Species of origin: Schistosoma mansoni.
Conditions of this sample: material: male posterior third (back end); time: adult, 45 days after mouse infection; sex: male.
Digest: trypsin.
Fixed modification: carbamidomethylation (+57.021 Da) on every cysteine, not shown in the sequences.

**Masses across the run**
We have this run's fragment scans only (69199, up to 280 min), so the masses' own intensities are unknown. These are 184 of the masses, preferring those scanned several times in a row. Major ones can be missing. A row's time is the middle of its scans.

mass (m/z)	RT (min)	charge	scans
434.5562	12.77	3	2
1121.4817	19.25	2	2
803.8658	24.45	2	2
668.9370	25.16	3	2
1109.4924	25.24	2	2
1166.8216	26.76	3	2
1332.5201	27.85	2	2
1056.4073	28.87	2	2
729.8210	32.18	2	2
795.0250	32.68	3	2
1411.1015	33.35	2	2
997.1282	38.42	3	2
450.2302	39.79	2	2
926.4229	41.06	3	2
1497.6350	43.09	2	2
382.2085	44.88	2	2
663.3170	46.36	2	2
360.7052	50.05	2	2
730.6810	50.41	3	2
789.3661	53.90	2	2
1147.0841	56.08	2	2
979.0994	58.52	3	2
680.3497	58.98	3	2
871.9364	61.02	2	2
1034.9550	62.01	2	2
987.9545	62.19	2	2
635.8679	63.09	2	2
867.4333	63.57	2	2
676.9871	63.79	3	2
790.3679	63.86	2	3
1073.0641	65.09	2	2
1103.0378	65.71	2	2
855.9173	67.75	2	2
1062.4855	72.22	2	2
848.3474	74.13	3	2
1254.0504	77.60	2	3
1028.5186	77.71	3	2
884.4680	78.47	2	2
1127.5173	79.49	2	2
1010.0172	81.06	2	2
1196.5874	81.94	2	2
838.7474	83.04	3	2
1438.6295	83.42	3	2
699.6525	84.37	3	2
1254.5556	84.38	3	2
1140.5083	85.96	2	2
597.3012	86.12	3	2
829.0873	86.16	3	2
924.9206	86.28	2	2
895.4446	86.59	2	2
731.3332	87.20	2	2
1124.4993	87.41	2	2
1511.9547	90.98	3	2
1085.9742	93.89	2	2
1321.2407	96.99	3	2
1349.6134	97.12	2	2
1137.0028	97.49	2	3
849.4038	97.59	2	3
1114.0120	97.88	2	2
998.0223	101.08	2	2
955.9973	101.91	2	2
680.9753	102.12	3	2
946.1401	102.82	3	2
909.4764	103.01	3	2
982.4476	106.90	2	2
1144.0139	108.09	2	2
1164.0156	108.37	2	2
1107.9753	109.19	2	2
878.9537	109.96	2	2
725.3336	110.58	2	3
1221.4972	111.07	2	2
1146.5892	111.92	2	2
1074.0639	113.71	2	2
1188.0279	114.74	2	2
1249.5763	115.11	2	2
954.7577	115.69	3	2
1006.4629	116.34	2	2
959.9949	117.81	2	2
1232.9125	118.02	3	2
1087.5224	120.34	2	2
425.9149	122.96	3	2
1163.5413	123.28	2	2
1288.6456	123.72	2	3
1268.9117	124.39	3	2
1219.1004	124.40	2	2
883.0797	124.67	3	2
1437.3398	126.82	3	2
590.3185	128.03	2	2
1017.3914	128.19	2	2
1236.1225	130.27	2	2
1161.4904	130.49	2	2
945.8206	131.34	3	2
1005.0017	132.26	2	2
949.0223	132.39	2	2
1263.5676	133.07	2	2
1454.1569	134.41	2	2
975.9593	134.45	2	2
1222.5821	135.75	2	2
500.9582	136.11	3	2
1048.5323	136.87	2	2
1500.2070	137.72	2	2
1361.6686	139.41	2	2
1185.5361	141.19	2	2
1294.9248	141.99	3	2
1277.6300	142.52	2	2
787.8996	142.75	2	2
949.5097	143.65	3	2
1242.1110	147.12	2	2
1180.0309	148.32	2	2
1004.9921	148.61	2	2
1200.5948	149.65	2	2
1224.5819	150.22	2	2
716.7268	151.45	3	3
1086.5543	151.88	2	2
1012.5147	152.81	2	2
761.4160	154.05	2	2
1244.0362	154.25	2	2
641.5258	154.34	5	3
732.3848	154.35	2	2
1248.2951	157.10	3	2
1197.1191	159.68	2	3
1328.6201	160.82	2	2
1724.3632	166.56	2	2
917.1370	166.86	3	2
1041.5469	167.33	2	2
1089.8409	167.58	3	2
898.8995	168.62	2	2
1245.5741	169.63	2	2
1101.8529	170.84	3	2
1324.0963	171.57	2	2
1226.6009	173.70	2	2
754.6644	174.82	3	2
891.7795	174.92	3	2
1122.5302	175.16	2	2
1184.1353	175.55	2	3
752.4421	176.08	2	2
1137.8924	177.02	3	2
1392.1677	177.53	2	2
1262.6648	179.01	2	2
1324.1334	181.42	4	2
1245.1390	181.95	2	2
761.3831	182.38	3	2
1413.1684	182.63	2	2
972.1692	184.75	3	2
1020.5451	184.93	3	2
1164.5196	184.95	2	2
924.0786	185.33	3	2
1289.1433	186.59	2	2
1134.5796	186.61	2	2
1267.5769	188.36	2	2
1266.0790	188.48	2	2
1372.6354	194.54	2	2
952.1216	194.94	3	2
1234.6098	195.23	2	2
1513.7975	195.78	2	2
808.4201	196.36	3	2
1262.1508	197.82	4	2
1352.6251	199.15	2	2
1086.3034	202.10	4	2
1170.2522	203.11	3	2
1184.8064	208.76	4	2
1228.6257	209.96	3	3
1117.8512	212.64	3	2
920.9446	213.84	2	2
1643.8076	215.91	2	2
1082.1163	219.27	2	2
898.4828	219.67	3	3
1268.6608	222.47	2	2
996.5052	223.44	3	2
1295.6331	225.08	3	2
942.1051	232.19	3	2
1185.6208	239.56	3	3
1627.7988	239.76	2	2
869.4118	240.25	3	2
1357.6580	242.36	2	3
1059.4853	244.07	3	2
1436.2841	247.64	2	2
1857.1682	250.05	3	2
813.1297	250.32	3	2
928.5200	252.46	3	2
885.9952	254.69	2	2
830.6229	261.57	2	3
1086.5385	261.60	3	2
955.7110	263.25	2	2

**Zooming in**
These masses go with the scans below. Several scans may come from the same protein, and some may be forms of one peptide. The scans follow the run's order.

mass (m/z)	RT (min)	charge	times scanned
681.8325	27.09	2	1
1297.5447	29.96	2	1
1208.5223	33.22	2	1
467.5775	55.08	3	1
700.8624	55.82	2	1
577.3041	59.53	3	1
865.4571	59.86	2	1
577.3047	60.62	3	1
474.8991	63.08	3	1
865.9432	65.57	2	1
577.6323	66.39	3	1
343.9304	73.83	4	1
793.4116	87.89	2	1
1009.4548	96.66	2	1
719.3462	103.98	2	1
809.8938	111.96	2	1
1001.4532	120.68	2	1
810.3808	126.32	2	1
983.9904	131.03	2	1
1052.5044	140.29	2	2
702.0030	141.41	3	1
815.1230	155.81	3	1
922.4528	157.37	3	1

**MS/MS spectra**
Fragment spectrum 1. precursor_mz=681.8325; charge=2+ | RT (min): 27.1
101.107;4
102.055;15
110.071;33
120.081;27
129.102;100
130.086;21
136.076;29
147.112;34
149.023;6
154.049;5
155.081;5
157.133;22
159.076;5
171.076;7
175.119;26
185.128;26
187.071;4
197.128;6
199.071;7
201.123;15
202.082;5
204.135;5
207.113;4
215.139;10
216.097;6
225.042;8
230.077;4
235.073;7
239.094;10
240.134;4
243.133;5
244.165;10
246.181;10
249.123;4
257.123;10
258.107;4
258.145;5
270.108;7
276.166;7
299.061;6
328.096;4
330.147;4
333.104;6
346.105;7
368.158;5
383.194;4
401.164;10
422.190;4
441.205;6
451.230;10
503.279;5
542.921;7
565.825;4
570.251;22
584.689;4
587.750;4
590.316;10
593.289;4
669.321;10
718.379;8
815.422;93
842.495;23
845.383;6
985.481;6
First choice: LAESM(ox)PGASGAEVK, probability 99%
Protein: 26S proteasome regulatory subunit 8 (A0A3Q0KKA3)
Peak annotations:
ion	m/z
y1-18	129.10
y9	815.42
y1	147.11
b2	185.13
a2	157.13
y1-17	130.09
imm. E	102.06
y6	590.32
y2	246.18
y8	718.38
internal GAS	216.10
internal PGASGA	441.21
y5	503.28
b4-18	383.19
internal GAE	258.11
imm. K	101.11

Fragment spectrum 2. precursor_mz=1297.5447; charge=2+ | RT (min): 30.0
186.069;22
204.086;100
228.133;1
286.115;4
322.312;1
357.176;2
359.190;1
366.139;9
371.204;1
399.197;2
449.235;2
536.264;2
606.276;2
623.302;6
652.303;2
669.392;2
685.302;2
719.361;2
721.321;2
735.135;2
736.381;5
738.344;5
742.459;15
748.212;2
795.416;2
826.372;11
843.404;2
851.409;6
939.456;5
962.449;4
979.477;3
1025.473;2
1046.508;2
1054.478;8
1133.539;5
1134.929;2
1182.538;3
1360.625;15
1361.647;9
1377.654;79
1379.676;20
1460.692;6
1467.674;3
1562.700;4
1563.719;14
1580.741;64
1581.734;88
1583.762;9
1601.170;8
First choice: GNNLQDLSSN(HexNAc2Hex5)STK, probability 90%
Protein: Transforming growth factor-beta-induced protein ig-h3 (A0A3Q0KT37)
Peak annotations:
ion	m/z
oxonium HexNAc	204.09
Y1 13C	1581.73
Y0	1377.65
Y1	1580.74
oxonium HexHexNAc	366.14
Y4^2+	1054.48
y8	851.41
y6	623.30
b7-17	738.34
y7	736.38
y9-17	962.45
b3	286.12
y9	979.48
y6-17	606.28
b4	399.20
y4	449.24
b10-18	1025.47
y7-17	719.36
internal LQD	357.18
y5	536.26
y12-17^2+	652.30
a4	371.20
internal NL	228.13

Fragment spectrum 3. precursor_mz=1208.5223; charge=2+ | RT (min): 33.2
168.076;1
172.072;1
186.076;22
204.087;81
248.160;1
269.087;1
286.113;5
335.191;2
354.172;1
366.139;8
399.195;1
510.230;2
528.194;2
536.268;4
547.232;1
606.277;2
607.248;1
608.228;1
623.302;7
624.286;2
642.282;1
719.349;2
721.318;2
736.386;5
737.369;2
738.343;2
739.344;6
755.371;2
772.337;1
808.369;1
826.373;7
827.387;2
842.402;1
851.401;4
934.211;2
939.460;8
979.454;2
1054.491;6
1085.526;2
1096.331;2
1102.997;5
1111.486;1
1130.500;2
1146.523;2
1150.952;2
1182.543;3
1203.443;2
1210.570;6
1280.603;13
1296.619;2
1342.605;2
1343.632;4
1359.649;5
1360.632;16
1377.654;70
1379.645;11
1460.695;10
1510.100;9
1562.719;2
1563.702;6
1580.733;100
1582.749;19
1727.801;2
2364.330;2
First choice: GNNLQDLSSNSTK carrying about 1038 Da of N-glycan of unsettled composition, probability 90%
Protein: Transforming growth factor-beta-induced protein ig-h3 (A0A3Q0KT37)
Peak annotations:
ion	m/z
Y1	1580.73
oxonium HexNAc	204.09
Y0	1377.65
oxonium HexNAc-H2O	186.08
oxonium HexHexNAc	366.14
y6	623.30
b3	286.11
y7	736.39
y8	851.40
y5	536.27
b7-18	737.37
b7-17	738.34
b7	755.37
b5-17	510.23
y9	979.45
y6-17	606.28
oxonium Hex2HexNAc	528.19
b11	1130.50
y7-17	719.35
y3	335.19
b2	172.07
b8	842.40
b6	642.28
b4	399.20
b3-17	269.09
y2	248.16

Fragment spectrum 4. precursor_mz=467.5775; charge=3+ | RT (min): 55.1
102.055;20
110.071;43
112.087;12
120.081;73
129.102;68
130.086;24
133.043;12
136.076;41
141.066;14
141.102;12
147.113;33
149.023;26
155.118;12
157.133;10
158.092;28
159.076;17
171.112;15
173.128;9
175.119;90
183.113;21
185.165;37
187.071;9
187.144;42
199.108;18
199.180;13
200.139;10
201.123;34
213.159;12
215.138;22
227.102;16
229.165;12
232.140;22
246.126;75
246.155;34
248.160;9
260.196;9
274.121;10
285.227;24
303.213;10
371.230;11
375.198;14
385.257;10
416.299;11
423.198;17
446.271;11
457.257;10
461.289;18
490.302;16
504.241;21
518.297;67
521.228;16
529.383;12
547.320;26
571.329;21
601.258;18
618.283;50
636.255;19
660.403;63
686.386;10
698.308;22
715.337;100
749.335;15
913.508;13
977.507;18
First choice: KIEFPAPNEEAR, probability 99%
Protein: 26S proteasome regulatory subunit 8 (A0A3Q0KKA3)
Peak annotations:
ion	m/z
y6	715.34
y1	175.12
imm. F	120.08
b4	518.30
y5	618.28
y2	246.16
y1-17	158.09
y6-17	698.31
y4	504.24
imm. E	102.06
y5-17	601.26
a4	490.30
y3	375.20
imm. R-17	112.09
b3	371.23
b6	686.39

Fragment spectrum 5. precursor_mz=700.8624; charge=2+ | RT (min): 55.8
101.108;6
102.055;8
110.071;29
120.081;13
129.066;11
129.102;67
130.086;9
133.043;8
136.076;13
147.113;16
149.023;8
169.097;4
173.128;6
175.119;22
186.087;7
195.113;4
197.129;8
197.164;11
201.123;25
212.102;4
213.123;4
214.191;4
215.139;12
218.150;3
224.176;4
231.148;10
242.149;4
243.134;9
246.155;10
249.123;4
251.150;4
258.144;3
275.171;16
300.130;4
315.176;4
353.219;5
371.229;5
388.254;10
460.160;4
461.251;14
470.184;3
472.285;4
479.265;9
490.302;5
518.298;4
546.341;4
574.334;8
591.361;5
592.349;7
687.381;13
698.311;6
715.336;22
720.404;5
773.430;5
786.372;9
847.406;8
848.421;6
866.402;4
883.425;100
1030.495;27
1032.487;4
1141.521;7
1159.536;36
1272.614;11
Same neutral mass as scan 4, at another charge. Recurring here: that scan's b3, b4, y1, y2 and y6.
First choice: KIEFPAPNEEAR, probability 99%
Protein: 26S proteasome regulatory subunit 8 (A0A3Q0KKA3)
Peak annotations:
ion	m/z
y8	883.43
y10	1159.54
y9	1030.50
y6	715.34
y1	175.12
imm. F	120.08
internal IE-28	215.14
y11	1272.61
y2	246.16
y7	786.37
internal IE	243.13
imm. E	102.06
y10-18	1141.52
a1	101.11
y6-17	698.31
b3	371.23
a4	490.30
b3-18	353.22
b2-18	224.18
y8-17	866.40
a2	214.19
internal PN	212.10
internal PA	169.10
b4	518.30
internal PNEE	470.18

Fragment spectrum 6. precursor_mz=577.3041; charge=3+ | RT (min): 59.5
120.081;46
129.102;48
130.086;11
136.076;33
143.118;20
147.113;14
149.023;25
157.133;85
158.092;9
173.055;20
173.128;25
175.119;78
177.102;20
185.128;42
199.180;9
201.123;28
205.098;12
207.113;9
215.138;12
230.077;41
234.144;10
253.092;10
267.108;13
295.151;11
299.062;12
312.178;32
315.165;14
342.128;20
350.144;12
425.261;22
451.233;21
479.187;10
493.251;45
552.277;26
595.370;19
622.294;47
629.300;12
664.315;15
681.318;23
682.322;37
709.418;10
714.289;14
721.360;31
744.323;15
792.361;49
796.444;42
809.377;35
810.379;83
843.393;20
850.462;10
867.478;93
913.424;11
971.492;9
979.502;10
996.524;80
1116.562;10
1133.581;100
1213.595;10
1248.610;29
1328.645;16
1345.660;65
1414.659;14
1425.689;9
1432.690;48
First choice: ALLSPDHEASNGLIHR, probability 99%
Protein: Transforming growth factor-beta-induced protein ig-h3 (A0A3Q0KT37)
Peak annotations:
ion	m/z
y10	1133.58
y8	867.48
a2	157.13
y9	996.52
y1	175.12
y12	1345.66
y13	1432.69
y7	796.44
b2	185.13
y2	312.18
y11	1248.61
internal LS	201.12
internal LS-28	173.13
y3	425.26
y5	595.37
y12-17	1328.65
internal HE	267.11
internal PDH	350.14
y2-17	295.15
y9-17	979.50
internal PDHE	479.19
y8-17	850.46
y10-17	1116.56
internal DH	253.09
y1-17	158.09

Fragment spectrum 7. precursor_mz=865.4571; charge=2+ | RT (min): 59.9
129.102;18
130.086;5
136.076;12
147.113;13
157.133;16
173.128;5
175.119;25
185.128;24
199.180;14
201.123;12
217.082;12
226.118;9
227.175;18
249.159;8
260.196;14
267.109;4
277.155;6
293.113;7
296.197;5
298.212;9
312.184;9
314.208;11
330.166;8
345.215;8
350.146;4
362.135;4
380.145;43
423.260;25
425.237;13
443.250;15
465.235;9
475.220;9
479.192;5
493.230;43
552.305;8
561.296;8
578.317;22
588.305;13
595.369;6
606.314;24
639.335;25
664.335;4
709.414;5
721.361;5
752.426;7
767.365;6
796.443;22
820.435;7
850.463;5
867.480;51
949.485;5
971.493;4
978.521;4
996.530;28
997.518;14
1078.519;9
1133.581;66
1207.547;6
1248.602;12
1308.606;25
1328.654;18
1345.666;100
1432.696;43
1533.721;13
The same neutral mass as scan 6, at another charge and at about the same time. Recurring here: that scan's y5, y7, y8, y9, y10, y11, y12 and y13.
First choice: ALLSPDHEASNGLIHR, probability 90%
Protein: Transforming growth factor-beta-induced protein ig-h3 (A0A3Q0KT37)
Peak annotations:
ion	m/z
y12	1345.67
y10	1133.58
y8	867.48
y13	1432.70
y9	996.53
y1	175.12
b2	185.13
y7	796.44
internal LL	227.18
a2	157.13
internal LL-28	199.18
y8-18^2+	425.24
y11	1248.60
internal LS	201.12
internal LLS	314.21
b3	298.21
y5	595.37
internal LS-28	173.13
internal PDHE	479.19
internal LLS-18	296.20
y6	709.41
internal PDH	350.15
internal HE	267.11
y9-18	978.52
y12-18^2+	664.34

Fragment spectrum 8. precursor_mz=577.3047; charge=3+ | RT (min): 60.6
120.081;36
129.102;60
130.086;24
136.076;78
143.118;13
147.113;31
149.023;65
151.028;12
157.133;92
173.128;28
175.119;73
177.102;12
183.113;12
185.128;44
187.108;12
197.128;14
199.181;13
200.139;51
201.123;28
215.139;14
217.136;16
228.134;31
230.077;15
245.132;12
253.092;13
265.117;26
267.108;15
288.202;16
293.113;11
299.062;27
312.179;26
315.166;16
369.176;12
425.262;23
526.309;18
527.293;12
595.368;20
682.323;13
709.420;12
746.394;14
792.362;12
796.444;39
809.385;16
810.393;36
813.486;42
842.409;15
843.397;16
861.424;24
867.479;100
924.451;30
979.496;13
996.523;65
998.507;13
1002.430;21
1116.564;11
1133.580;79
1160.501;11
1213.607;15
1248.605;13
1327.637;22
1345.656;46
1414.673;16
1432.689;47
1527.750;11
Same precursor as scan 6. The peaks in common include scan 6's y5, y7, y8, y9, y10, y11, y12 and y13.
First choice: ALLSPDHEASNGLIHR, probability 99%
Protein: Transforming growth factor-beta-induced protein ig-h3 (A0A3Q0KT37)
Peak annotations:
ion	m/z
y8	867.48
a2	157.13
y10	1133.58
y1	175.12
y9	996.52
y13	1432.69
y12	1345.66
b2	185.13
y7	796.44
internal LS-28	173.13
internal LS	201.12
y2	312.18
y3	425.26
y12-18	1327.64
y5	595.37
y13-18	1414.67
internal HE	267.11
internal DH	253.09
y9-17	979.50
y11	1248.61
internal LS-18	183.11
y10-17	1116.56
y14-18	1527.75
Probable second peptide in the scan: SVRPSPEGNLLASCSNDHTIR (4+), giving b2 187.11, y2 288.20, y4 526.31, b5 527.29, y7 842.41, b9 924.45

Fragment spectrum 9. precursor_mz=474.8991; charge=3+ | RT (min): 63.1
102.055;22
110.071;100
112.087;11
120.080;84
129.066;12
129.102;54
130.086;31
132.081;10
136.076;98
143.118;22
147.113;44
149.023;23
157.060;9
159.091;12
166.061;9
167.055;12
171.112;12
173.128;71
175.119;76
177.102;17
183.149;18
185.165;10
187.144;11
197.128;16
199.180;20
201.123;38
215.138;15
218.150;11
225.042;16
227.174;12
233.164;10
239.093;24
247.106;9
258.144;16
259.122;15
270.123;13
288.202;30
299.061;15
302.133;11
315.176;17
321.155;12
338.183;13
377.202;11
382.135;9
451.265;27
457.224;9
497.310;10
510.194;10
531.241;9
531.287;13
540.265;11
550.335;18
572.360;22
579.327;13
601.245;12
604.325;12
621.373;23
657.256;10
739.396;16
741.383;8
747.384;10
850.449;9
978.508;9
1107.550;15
First choice: IDEHQFIYTEK, probability 90%
Protein: 26S proteasome regulatory subunit 8 (A0A3Q0KKA3)
Peak annotations:
ion	m/z
imm. H	110.07
imm. Y	136.08
imm. F	120.08
y1-18	129.10
y1	147.11
a2	201.12
y1-17	130.09
imm. E	102.06
y2-18	258.14
y3	377.20
y4	540.27
internal DEHQ	510.19
internal DEH	382.14

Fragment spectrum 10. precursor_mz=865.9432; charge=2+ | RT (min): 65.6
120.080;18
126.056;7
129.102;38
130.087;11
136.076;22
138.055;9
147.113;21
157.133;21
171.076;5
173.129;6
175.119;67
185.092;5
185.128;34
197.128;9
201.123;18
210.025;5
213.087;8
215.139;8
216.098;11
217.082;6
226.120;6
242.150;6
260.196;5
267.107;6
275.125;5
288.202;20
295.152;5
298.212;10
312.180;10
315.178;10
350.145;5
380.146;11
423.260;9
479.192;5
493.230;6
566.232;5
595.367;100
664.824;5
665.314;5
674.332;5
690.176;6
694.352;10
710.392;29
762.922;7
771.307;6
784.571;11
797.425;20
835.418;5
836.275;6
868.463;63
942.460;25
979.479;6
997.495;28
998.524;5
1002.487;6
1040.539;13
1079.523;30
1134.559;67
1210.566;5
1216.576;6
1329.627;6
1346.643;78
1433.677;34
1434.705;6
Against scan 7, the neutral mass is about 0.97 Da heavier. The peaks in common include that scan's b2, b3, y1 and y5. Moved by the same mass: that scan's y6 to 710.39, y7 to 797.43, y8 to 868.46, y10 to 1134.56, y12 to 1346.64.
First choice: ALLSPDHEASN(deam)GLIHR, probability 99%
Protein: Transforming growth factor-beta-induced protein ig-h3 (A0A3Q0KT37)
Peak annotations:
ion	m/z
y5	595.37
y12	1346.64
y10	1134.56
y1	175.12
y8	868.46
y13	1433.68
b2	185.13
y6	710.39
a2	157.13
y7	797.43
internal LS	201.12
y2	312.18
b3	298.21
internal PD	213.09
y12-17	1329.63
internal HE	267.11
internal LS-28	173.13
internal PDH	350.15
y12-18^2+	664.82
y2-17	295.15
internal PDHE	479.19
y12-17^2+	665.31
internal SP	185.09

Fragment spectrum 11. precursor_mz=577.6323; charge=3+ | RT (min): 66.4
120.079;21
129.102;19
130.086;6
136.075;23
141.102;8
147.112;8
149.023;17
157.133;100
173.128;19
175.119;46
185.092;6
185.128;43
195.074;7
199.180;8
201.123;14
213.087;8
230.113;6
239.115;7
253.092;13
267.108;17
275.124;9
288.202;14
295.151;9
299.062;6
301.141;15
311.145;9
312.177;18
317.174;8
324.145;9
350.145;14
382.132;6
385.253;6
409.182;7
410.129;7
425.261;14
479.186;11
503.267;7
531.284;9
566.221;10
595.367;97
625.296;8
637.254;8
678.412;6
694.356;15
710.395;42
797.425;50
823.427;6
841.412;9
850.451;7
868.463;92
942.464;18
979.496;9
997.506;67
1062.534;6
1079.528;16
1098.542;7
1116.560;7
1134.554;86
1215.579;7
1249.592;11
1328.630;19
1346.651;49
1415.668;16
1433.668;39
Same neutral mass as scan 10, at another charge. Shared peaks include that scan's y2, y5, y6, y7, y8, y10, y12 and y13.
First choice: ALLSPDHEASN(deam)GLIHR, probability 99%
Protein: Transforming growth factor-beta-induced protein ig-h3 (A0A3Q0KT37)
Peak annotations:
ion	m/z
a2	157.13
y5	595.37
y8	868.46
y10	1134.55
y9	997.51
y7	797.43
y12	1346.65
y1	175.12
b2	185.13
y6	710.40
y13	1433.67
internal LS-28	173.13
y12-18	1328.63
y2	312.18
internal HE	267.11
y13-18	1415.67
y3	425.26
internal LS	201.12
internal PDH	350.15
internal DH	253.09
internal PDHE	479.19
y11	1249.59
y9-18	979.50
y2-17	295.15
internal PD	213.09
internal PDHEAS	637.25
y11^2+	625.30
y8-18	850.45
internal HE-28	239.12
y10-18	1116.56
internal SP	185.09
internal DHE	382.13

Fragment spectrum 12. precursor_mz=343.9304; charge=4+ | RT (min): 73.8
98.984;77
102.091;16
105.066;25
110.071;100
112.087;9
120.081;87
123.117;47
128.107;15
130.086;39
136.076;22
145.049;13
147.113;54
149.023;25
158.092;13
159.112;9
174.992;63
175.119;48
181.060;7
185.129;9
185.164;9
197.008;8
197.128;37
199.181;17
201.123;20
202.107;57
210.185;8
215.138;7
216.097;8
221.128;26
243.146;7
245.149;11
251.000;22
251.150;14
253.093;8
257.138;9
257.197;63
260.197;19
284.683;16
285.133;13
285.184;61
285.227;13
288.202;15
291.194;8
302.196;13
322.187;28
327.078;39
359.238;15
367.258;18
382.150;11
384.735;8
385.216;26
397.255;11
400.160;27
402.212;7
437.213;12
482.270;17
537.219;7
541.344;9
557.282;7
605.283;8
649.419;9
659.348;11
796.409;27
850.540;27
First choice: SQLTFHFDHLK, probability 99%
Protein: F-actin-capping protein subunit alpha (G4LVU9)
Peak annotations:
ion	m/z
imm. H	110.07
imm. F	120.08
y1	147.11
y1-17	130.09
internal HFD	400.16
y6	796.41
y2	260.20
y3	397.26
y5	659.35
b10-17^2+	605.28
b2	216.10
internal HFDH	537.22

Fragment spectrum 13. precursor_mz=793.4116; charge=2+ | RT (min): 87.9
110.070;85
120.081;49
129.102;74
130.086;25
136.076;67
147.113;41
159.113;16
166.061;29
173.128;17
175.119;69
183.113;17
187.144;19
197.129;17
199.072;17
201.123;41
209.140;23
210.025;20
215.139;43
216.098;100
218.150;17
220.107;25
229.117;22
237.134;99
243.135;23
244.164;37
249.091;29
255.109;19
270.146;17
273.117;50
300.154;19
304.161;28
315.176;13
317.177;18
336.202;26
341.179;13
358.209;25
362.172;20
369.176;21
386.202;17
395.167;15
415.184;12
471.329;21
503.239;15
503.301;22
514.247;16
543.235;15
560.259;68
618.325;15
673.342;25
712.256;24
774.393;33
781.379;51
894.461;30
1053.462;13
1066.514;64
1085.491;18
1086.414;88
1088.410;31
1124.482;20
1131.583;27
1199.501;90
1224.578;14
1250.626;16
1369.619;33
First choice: VHVTQEDFELAVAK, probability 90%
Protein: 26S proteasome regulatory subunit 8 (A0A3Q0KKA3)
Peak annotations:
ion	m/z
b2	237.13
imm. H	110.07
y1-18	129.10
imm. F	120.08
y1	147.11
y2-17	201.12
b3	336.20
y1-17	130.09
a2	209.14
b9	1085.49
y2	218.15
y11	1250.63

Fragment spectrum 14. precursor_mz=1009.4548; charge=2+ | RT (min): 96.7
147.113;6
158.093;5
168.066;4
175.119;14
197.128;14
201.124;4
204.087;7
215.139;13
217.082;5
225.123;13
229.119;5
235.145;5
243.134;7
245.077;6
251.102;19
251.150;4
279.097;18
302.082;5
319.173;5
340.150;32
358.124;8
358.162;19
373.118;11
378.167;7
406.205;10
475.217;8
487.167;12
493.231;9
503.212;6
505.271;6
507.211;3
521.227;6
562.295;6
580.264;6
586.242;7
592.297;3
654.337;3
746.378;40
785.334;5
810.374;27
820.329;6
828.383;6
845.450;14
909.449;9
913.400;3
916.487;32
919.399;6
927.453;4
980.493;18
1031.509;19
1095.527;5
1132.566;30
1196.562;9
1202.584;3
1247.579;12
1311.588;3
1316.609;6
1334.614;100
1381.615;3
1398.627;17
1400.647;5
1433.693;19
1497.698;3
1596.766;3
First choice: EIDYVSDTDAVGTM(ox)VSSGR, probability 99%
Protein: Transforming growth factor-beta-induced protein ig-h3 (A0A3Q0KT37)
Peak annotations:
ion	m/z
y14-64	1334.61
y8-64	746.38
y10-64	916.49
b3-18	340.15
y12-64	1132.57
y8	810.37
y15-64	1433.69
b3	358.16
y11-64	1031.51
y10	980.49
y14	1398.63
y1	175.12
y9-64	845.45
b2-18	225.12
a2	215.14
y4	406.21
a4	493.23
y12	1196.56
y9	909.45
internal DYV	378.17
b2	243.13
y5	505.27
b4	521.23
b4-18	503.21
y11	1095.53
y1-17	158.09
y3	319.17
y15	1497.70
y13	1311.59
y16-64	1596.77
y14-17	1381.62

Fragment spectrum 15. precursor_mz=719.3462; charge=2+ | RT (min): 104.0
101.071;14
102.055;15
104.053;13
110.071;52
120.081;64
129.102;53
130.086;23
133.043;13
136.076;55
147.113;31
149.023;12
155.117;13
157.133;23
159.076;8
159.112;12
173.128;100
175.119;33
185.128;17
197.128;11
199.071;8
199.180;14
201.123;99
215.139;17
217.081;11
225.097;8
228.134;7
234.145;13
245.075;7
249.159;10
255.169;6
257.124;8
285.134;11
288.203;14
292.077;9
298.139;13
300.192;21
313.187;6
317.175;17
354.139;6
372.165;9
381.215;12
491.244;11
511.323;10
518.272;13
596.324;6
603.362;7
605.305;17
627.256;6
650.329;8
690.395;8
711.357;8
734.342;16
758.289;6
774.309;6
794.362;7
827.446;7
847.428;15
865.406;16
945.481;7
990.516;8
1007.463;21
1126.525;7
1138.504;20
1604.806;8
First choice: SLVMCIESHFSK, probability 99%
Protein: F-actin-capping protein subunit alpha (G4LVU9)
Peak annotations:
ion	m/z
a2	173.13
b2	201.12
imm. F	120.08
y1-18	129.10
imm. H	110.07
y1	147.11
y1-17	130.09
y8	1007.46
b3	300.19
y9	1138.50
y5	605.31
y6	734.34
y7	847.43
imm. E	102.06
y2	234.15
imm. C(cam)	133.04
imm. M	104.05
y4	518.27
y3	381.22
internal HF	285.13
internal ES	217.08
internal MC	292.08
internal SHF	372.17
internal SH	225.10
internal ES-18	199.07
internal ESH	354.14

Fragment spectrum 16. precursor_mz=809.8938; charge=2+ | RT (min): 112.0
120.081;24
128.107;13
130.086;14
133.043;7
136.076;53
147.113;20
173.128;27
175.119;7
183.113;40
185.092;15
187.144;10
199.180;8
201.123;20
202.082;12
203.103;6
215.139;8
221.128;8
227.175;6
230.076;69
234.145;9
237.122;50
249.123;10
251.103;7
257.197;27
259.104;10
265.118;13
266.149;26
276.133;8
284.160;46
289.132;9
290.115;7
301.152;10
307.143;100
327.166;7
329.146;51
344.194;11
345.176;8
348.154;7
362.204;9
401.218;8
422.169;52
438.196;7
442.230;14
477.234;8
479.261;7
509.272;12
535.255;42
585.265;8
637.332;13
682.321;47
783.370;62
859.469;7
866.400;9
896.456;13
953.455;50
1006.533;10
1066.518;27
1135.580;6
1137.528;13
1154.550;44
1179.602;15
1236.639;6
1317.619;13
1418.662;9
First choice: VTTYSNGLTFLDCK, probability 99%
Protein: Transforming growth factor-beta-induced protein ig-h3 (A0A3Q0KT37)
Peak annotations:
ion	m/z
y2	307.14
y6	783.37
imm. Y	136.08
y3	422.17
internal TY-28	237.12
y5	682.32
b3-18	284.16
y10	1154.55
y4	535.26
b2-18	183.11
a2	173.13
b10-18	1066.52
imm. F	120.08
y1	147.11
b2	201.12
internal TT-18	185.09
b11-18	1179.60
y1-17	130.09
y10-17	1137.53
internal TY	265.12
y11	1317.62
y7	896.46
internal SN	202.08
internal LTF-18	344.19
internal TF	249.12
internal LT-28	187.14
internal SNG	259.10
y2-18	289.13
y12	1418.66
internal LTF	362.20
internal TFLD	477.23
internal LT	215.14
internal TF-28	221.13
internal YS	251.10
imm. C(cam)	133.04
y2-17	290.12
internal TT	203.10

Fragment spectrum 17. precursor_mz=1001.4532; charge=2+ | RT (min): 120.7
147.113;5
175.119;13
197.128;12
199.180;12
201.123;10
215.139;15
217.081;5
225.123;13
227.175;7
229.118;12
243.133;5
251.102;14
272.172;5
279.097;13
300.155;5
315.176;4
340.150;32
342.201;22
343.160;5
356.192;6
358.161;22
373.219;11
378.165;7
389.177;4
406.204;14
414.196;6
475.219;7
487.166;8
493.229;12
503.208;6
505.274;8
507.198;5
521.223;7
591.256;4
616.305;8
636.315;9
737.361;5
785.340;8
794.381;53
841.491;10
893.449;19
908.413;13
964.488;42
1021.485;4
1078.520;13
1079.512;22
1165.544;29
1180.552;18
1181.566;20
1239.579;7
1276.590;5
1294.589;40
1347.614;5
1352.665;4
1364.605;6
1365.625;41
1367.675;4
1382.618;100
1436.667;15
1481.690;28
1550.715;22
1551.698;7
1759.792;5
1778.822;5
Against scan 14, the neutral mass is about 16.00 Da lighter. Recurring here: that scan's b2, b3, b4, y1, y4 and y5. Moved by the same mass: that scan's y8 to 794.38, y9 to 893.45, y10 to 964.49, y11 to 1079.51, y12 to 1180.55.
First choice: EIDYVSDTDAVGTMVSSGR, probability 99%
Protein: Transforming growth factor-beta-induced protein ig-h3 (A0A3Q0KT37)
Peak annotations:
ion	m/z
y14	1382.62
y8	794.38
y10	964.49
b3-18	340.15
y15	1481.69
b3	358.16
y11	1079.51
y12 13C	1181.57
y9	893.45
y12	1180.55
a2	215.14
internal DY-28	251.10
y4	406.20
b2-18	225.12
internal DY	279.10
y1	175.12
internal ID	229.12
a4	493.23
internal ID-28	201.12
y6	636.32
y5	505.27
b4	521.22
internal DYV	378.17
y14-18	1364.61
b4-18	503.21
b2	243.13
y17	1759.79
y7	737.36
internal DT	217.08
internal DAVG	343.16
y4-17	389.18

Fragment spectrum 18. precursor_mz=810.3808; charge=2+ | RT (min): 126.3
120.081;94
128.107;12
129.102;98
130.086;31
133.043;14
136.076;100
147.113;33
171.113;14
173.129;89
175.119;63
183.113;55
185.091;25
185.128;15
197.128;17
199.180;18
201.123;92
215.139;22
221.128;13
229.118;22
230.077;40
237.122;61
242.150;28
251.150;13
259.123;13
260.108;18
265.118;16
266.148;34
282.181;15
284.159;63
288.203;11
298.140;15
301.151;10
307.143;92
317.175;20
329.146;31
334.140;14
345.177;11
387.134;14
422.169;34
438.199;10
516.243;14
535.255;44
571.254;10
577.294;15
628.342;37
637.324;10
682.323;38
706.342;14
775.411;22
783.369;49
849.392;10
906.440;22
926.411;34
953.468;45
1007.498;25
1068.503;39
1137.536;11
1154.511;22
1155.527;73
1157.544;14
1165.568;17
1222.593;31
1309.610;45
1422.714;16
Relative to scan 16, the neutral mass is about 0.97 Da heavier. Shared peaks include that scan's b2, y1, y2, y3, y4, y5 and y6. Shifted by that mass: that scan's y10 to 1155.53.
First choice: VTTYSN(deam)GLTFLDCK, probability 99%
Protein: Transforming growth factor-beta-induced protein ig-h3 (A0A3Q0KT37)
Peak annotations:
ion	m/z
imm. Y	136.08
y1-18	129.10
imm. F	120.08
b2	201.12
y2	307.14
a2	173.13
y10	1155.53
b3-18	284.16
internal TY-28	237.12
b2-18	183.11
y6	783.37
y8	953.47
y4	535.26
y9	1068.50
y5	682.32
y3	422.17
y1	147.11
y1-17	130.09
internal LT	215.14
internal LD	229.12
internal LT-18	197.13
internal TY	265.12
internal GL	171.11
imm. C(cam)	133.04

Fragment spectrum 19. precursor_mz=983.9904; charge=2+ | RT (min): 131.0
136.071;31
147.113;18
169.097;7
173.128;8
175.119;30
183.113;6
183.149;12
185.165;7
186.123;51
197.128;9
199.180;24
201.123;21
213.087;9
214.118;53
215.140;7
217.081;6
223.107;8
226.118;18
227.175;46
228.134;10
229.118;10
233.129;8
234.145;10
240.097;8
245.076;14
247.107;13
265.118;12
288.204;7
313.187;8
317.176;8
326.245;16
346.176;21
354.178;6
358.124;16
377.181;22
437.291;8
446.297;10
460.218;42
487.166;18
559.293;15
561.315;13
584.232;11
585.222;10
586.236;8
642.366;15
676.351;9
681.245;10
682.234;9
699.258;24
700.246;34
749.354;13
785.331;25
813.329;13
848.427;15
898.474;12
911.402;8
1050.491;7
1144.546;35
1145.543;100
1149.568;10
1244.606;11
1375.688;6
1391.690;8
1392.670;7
First choice: NVYTVFVPQQDDDIVSK, probability 99%
Protein: Transforming growth factor-beta-induced protein ig-h3 (A0A3Q0KT37)
Peak annotations:
ion	m/z
b2	214.12
a2	186.12
y8^2+	460.22
y10	1144.55
internal PQQDDD	699.26
b3	377.18
y1	147.11
internal PQQDD	584.23
y2	234.15
y4	446.30
y6	676.35
internal PQQ	354.18

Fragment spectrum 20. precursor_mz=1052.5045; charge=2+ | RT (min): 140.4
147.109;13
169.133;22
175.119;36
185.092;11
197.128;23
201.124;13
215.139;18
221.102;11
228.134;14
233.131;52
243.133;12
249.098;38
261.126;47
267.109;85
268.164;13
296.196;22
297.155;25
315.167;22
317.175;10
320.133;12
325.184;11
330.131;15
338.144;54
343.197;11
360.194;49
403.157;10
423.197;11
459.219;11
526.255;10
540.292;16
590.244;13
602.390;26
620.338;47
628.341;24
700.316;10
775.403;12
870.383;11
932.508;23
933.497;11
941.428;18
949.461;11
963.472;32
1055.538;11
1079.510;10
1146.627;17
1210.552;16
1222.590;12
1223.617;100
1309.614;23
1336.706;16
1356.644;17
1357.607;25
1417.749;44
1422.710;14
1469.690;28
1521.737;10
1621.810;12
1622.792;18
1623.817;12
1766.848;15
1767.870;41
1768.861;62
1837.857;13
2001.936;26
First choice: EHAPSIIFMDEVDSIGSTR, probability 90%
Protein: 26S proteasome regulatory subunit 8 (A0A3Q0KKA3)
Peak annotations:
ion	m/z
b2	267.11
b3	338.14
y6	620.34
b2-18	249.10
y1	175.12
y9	963.47
y13	1469.69
y16	1766.85
b3-18	320.13

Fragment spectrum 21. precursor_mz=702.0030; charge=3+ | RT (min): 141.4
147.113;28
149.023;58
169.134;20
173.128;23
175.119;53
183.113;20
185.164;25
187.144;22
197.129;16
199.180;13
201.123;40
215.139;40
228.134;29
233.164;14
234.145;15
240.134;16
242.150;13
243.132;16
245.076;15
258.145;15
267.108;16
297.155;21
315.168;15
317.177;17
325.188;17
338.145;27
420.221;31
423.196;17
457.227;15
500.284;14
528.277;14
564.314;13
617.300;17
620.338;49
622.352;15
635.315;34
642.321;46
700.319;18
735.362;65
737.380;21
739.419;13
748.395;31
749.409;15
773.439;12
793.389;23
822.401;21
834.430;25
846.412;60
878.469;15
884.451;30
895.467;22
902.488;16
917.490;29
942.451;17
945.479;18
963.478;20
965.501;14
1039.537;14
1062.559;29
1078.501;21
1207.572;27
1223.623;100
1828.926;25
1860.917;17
Same neutral mass as scan 20, in a different charge state. Shared peaks include that scan's b2, b3, y1, y6 and y9.
First choice: EHAPSIIFMDEVDSIGSTR, probability 99%
Protein: 26S proteasome regulatory subunit 8 (A0A3Q0KKA3)
Peak annotations:
ion	m/z
y7	735.36
y1	175.12
y6	620.34
b6	635.32
y4	420.22
b7	748.40
b3	338.15
y8	834.43
b8	895.47
y10	1078.50
y9	963.48
b6-18	617.30
internal SIG-18	240.13
b2	267.11
internal SIG	258.15
Probable second peptide in the scan: INSIQTLLPALELCHQQK (3+), giving y1 147.11, b2 228.13, b3 315.17, y5 700.32, y7 942.45, y10 1223.62

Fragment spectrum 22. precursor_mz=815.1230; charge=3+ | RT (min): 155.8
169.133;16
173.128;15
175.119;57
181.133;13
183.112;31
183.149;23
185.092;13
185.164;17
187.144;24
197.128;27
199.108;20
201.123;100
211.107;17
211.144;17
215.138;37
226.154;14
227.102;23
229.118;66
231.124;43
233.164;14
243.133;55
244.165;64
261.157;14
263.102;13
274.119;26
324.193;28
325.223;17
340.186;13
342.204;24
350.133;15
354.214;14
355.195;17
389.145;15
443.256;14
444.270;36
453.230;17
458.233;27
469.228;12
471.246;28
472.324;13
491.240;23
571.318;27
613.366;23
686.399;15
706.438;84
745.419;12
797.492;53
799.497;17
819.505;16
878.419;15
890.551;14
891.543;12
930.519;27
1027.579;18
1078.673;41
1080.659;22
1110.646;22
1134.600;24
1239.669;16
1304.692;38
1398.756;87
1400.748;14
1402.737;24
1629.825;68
First choice: EVIELPVKHPELFDALGIAQPK, probability 90%
Protein: 26S proteasome regulatory subunit 8 (A0A3Q0KKA3)
Peak annotations:
ion	m/z
a2	201.12
y13	1398.76
b14-17	1629.83
b2	229.12
y2	244.17
y8	797.49
b4	471.25
b3-18	324.19
y17^2+	930.52
b3	342.20
y6	613.37
b9-18	1027.58
y3-17	355.20
b4-18	453.23
internal PVK	325.22
b2-18	211.11
y3-18	354.21
y2-18	226.15
y4	443.26
internal ELP	340.19

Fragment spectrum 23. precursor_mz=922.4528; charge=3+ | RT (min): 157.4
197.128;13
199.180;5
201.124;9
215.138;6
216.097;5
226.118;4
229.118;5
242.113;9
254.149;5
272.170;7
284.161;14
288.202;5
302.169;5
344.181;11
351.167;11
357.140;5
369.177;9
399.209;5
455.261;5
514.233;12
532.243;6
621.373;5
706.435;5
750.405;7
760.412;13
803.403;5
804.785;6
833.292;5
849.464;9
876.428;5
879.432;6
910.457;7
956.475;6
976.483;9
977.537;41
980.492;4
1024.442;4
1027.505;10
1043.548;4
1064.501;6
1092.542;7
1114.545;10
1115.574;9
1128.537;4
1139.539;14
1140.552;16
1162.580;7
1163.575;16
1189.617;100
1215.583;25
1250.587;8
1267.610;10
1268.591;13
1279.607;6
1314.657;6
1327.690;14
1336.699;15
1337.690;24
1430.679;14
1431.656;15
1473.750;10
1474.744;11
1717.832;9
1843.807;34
First choice: ALEDSATVYVNEHFPDGAVEVYALR, probability 90%
Protein: F-actin-capping protein subunit alpha (G4LVU9)
Peak annotations:
ion	m/z
y11	1189.62
y9	977.54
b11	1163.58
y12	1336.70
y13 13C	1474.74
y13	1473.75
y6	750.41
y2	288.20
y5	621.37

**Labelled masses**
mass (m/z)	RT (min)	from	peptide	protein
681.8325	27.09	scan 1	LAESM(ox)PGASGAEVK	26S proteasome regulatory subunit 8 (A0A3Q0KKA3)
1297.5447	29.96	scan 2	GNNLQDLSSN(HexNAc2Hex5)STK	Transforming growth factor-beta-induced protein ig-h3 (A0A3Q0KT37)
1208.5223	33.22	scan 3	GNNLQDLSSNSTK plus an N-glycan near 1038 Da; its composition is open	Transforming growth factor-beta-induced protein ig-h3 (A0A3Q0KT37)
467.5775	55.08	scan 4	KIEFPAPNEEAR	26S proteasome regulatory subunit 8 (A0A3Q0KKA3)
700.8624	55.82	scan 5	KIEFPAPNEEAR	26S proteasome regulatory subunit 8 (A0A3Q0KKA3)
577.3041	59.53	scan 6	ALLSPDHEASNGLIHR	Transforming growth factor-beta-induced protein ig-h3 (A0A3Q0KT37)
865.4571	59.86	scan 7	ALLSPDHEASNGLIHR	Transforming growth factor-beta-induced protein ig-h3 (A0A3Q0KT37)
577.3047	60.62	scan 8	ALLSPDHEASNGLIHR	Transforming growth factor-beta-induced protein ig-h3 (A0A3Q0KT37)
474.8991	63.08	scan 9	IDEHQFIYTEK	26S proteasome regulatory subunit 8 (A0A3Q0KKA3)
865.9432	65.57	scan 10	ALLSPDHEASN(deam)GLIHR	Transforming growth factor-beta-induced protein ig-h3 (A0A3Q0KT37)
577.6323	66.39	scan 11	ALLSPDHEASN(deam)GLIHR	Transforming growth factor-beta-induced protein ig-h3 (A0A3Q0KT37)
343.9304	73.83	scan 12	SQLTFHFDHLK	F-actin-capping protein subunit alpha (G4LVU9)
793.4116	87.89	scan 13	VHVTQEDFELAVAK	26S proteasome regulatory subunit 8 (A0A3Q0KKA3)
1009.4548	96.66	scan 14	EIDYVSDTDAVGTM(ox)VSSGR	Transforming growth factor-beta-induced protein ig-h3 (A0A3Q0KT37)
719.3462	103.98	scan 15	SLVMCIESHFSK	F-actin-capping protein subunit alpha (G4LVU9)
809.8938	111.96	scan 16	VTTYSNGLTFLDCK	Transforming growth factor-beta-induced protein ig-h3 (A0A3Q0KT37)
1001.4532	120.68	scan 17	EIDYVSDTDAVGTMVSSGR	Transforming growth factor-beta-induced protein ig-h3 (A0A3Q0KT37)
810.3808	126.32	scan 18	VTTYSN(deam)GLTFLDCK	Transforming growth factor-beta-induced protein ig-h3 (A0A3Q0KT37)
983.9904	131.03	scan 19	NVYTVFVPQQDDDIVSK	Transforming growth factor-beta-induced protein ig-h3 (A0A3Q0KT37)
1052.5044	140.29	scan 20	EHAPSIIFMDEVDSIGSTR	26S proteasome regulatory subunit 8 (A0A3Q0KKA3)
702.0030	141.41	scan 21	EHAPSIIFMDEVDSIGSTR	26S proteasome regulatory subunit 8 (A0A3Q0KKA3)
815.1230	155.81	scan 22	EVIELPVKHPELFDALGIAQPK	26S proteasome regulatory subunit 8 (A0A3Q0KKA3)
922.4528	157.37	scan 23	ALEDSATVYVNEHFPDGAVEVYALR	F-actin-capping protein subunit alpha (G4LVU9)

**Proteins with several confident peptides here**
- Scans 1, 4, 5, 9, 13, 20, 21 and 22: 6 peptides of 26S proteasome regulatory subunit 8 (A0A3Q0KKA3). These scans cover residues 52-62, 187-208, 264-282, 338-349, 371-384 and 400-413 of its 430 residues.
- Scans 2, 3, 6, 7, 8, 10, 11, 14, 16, 17, 18 and 19: 5 peptides of Transforming growth factor-beta-induced protein ig-h3 (A0A3Q0KT37). These scans cover residues 111-159 and 181-210 of its 667 residues.
- Scans 12, 15 and 23: 3 peptides of F-actin-capping protein subunit alpha (G4LVU9). These scans cover residues 90-100, 127-151 and 158-169 of its 295 residues.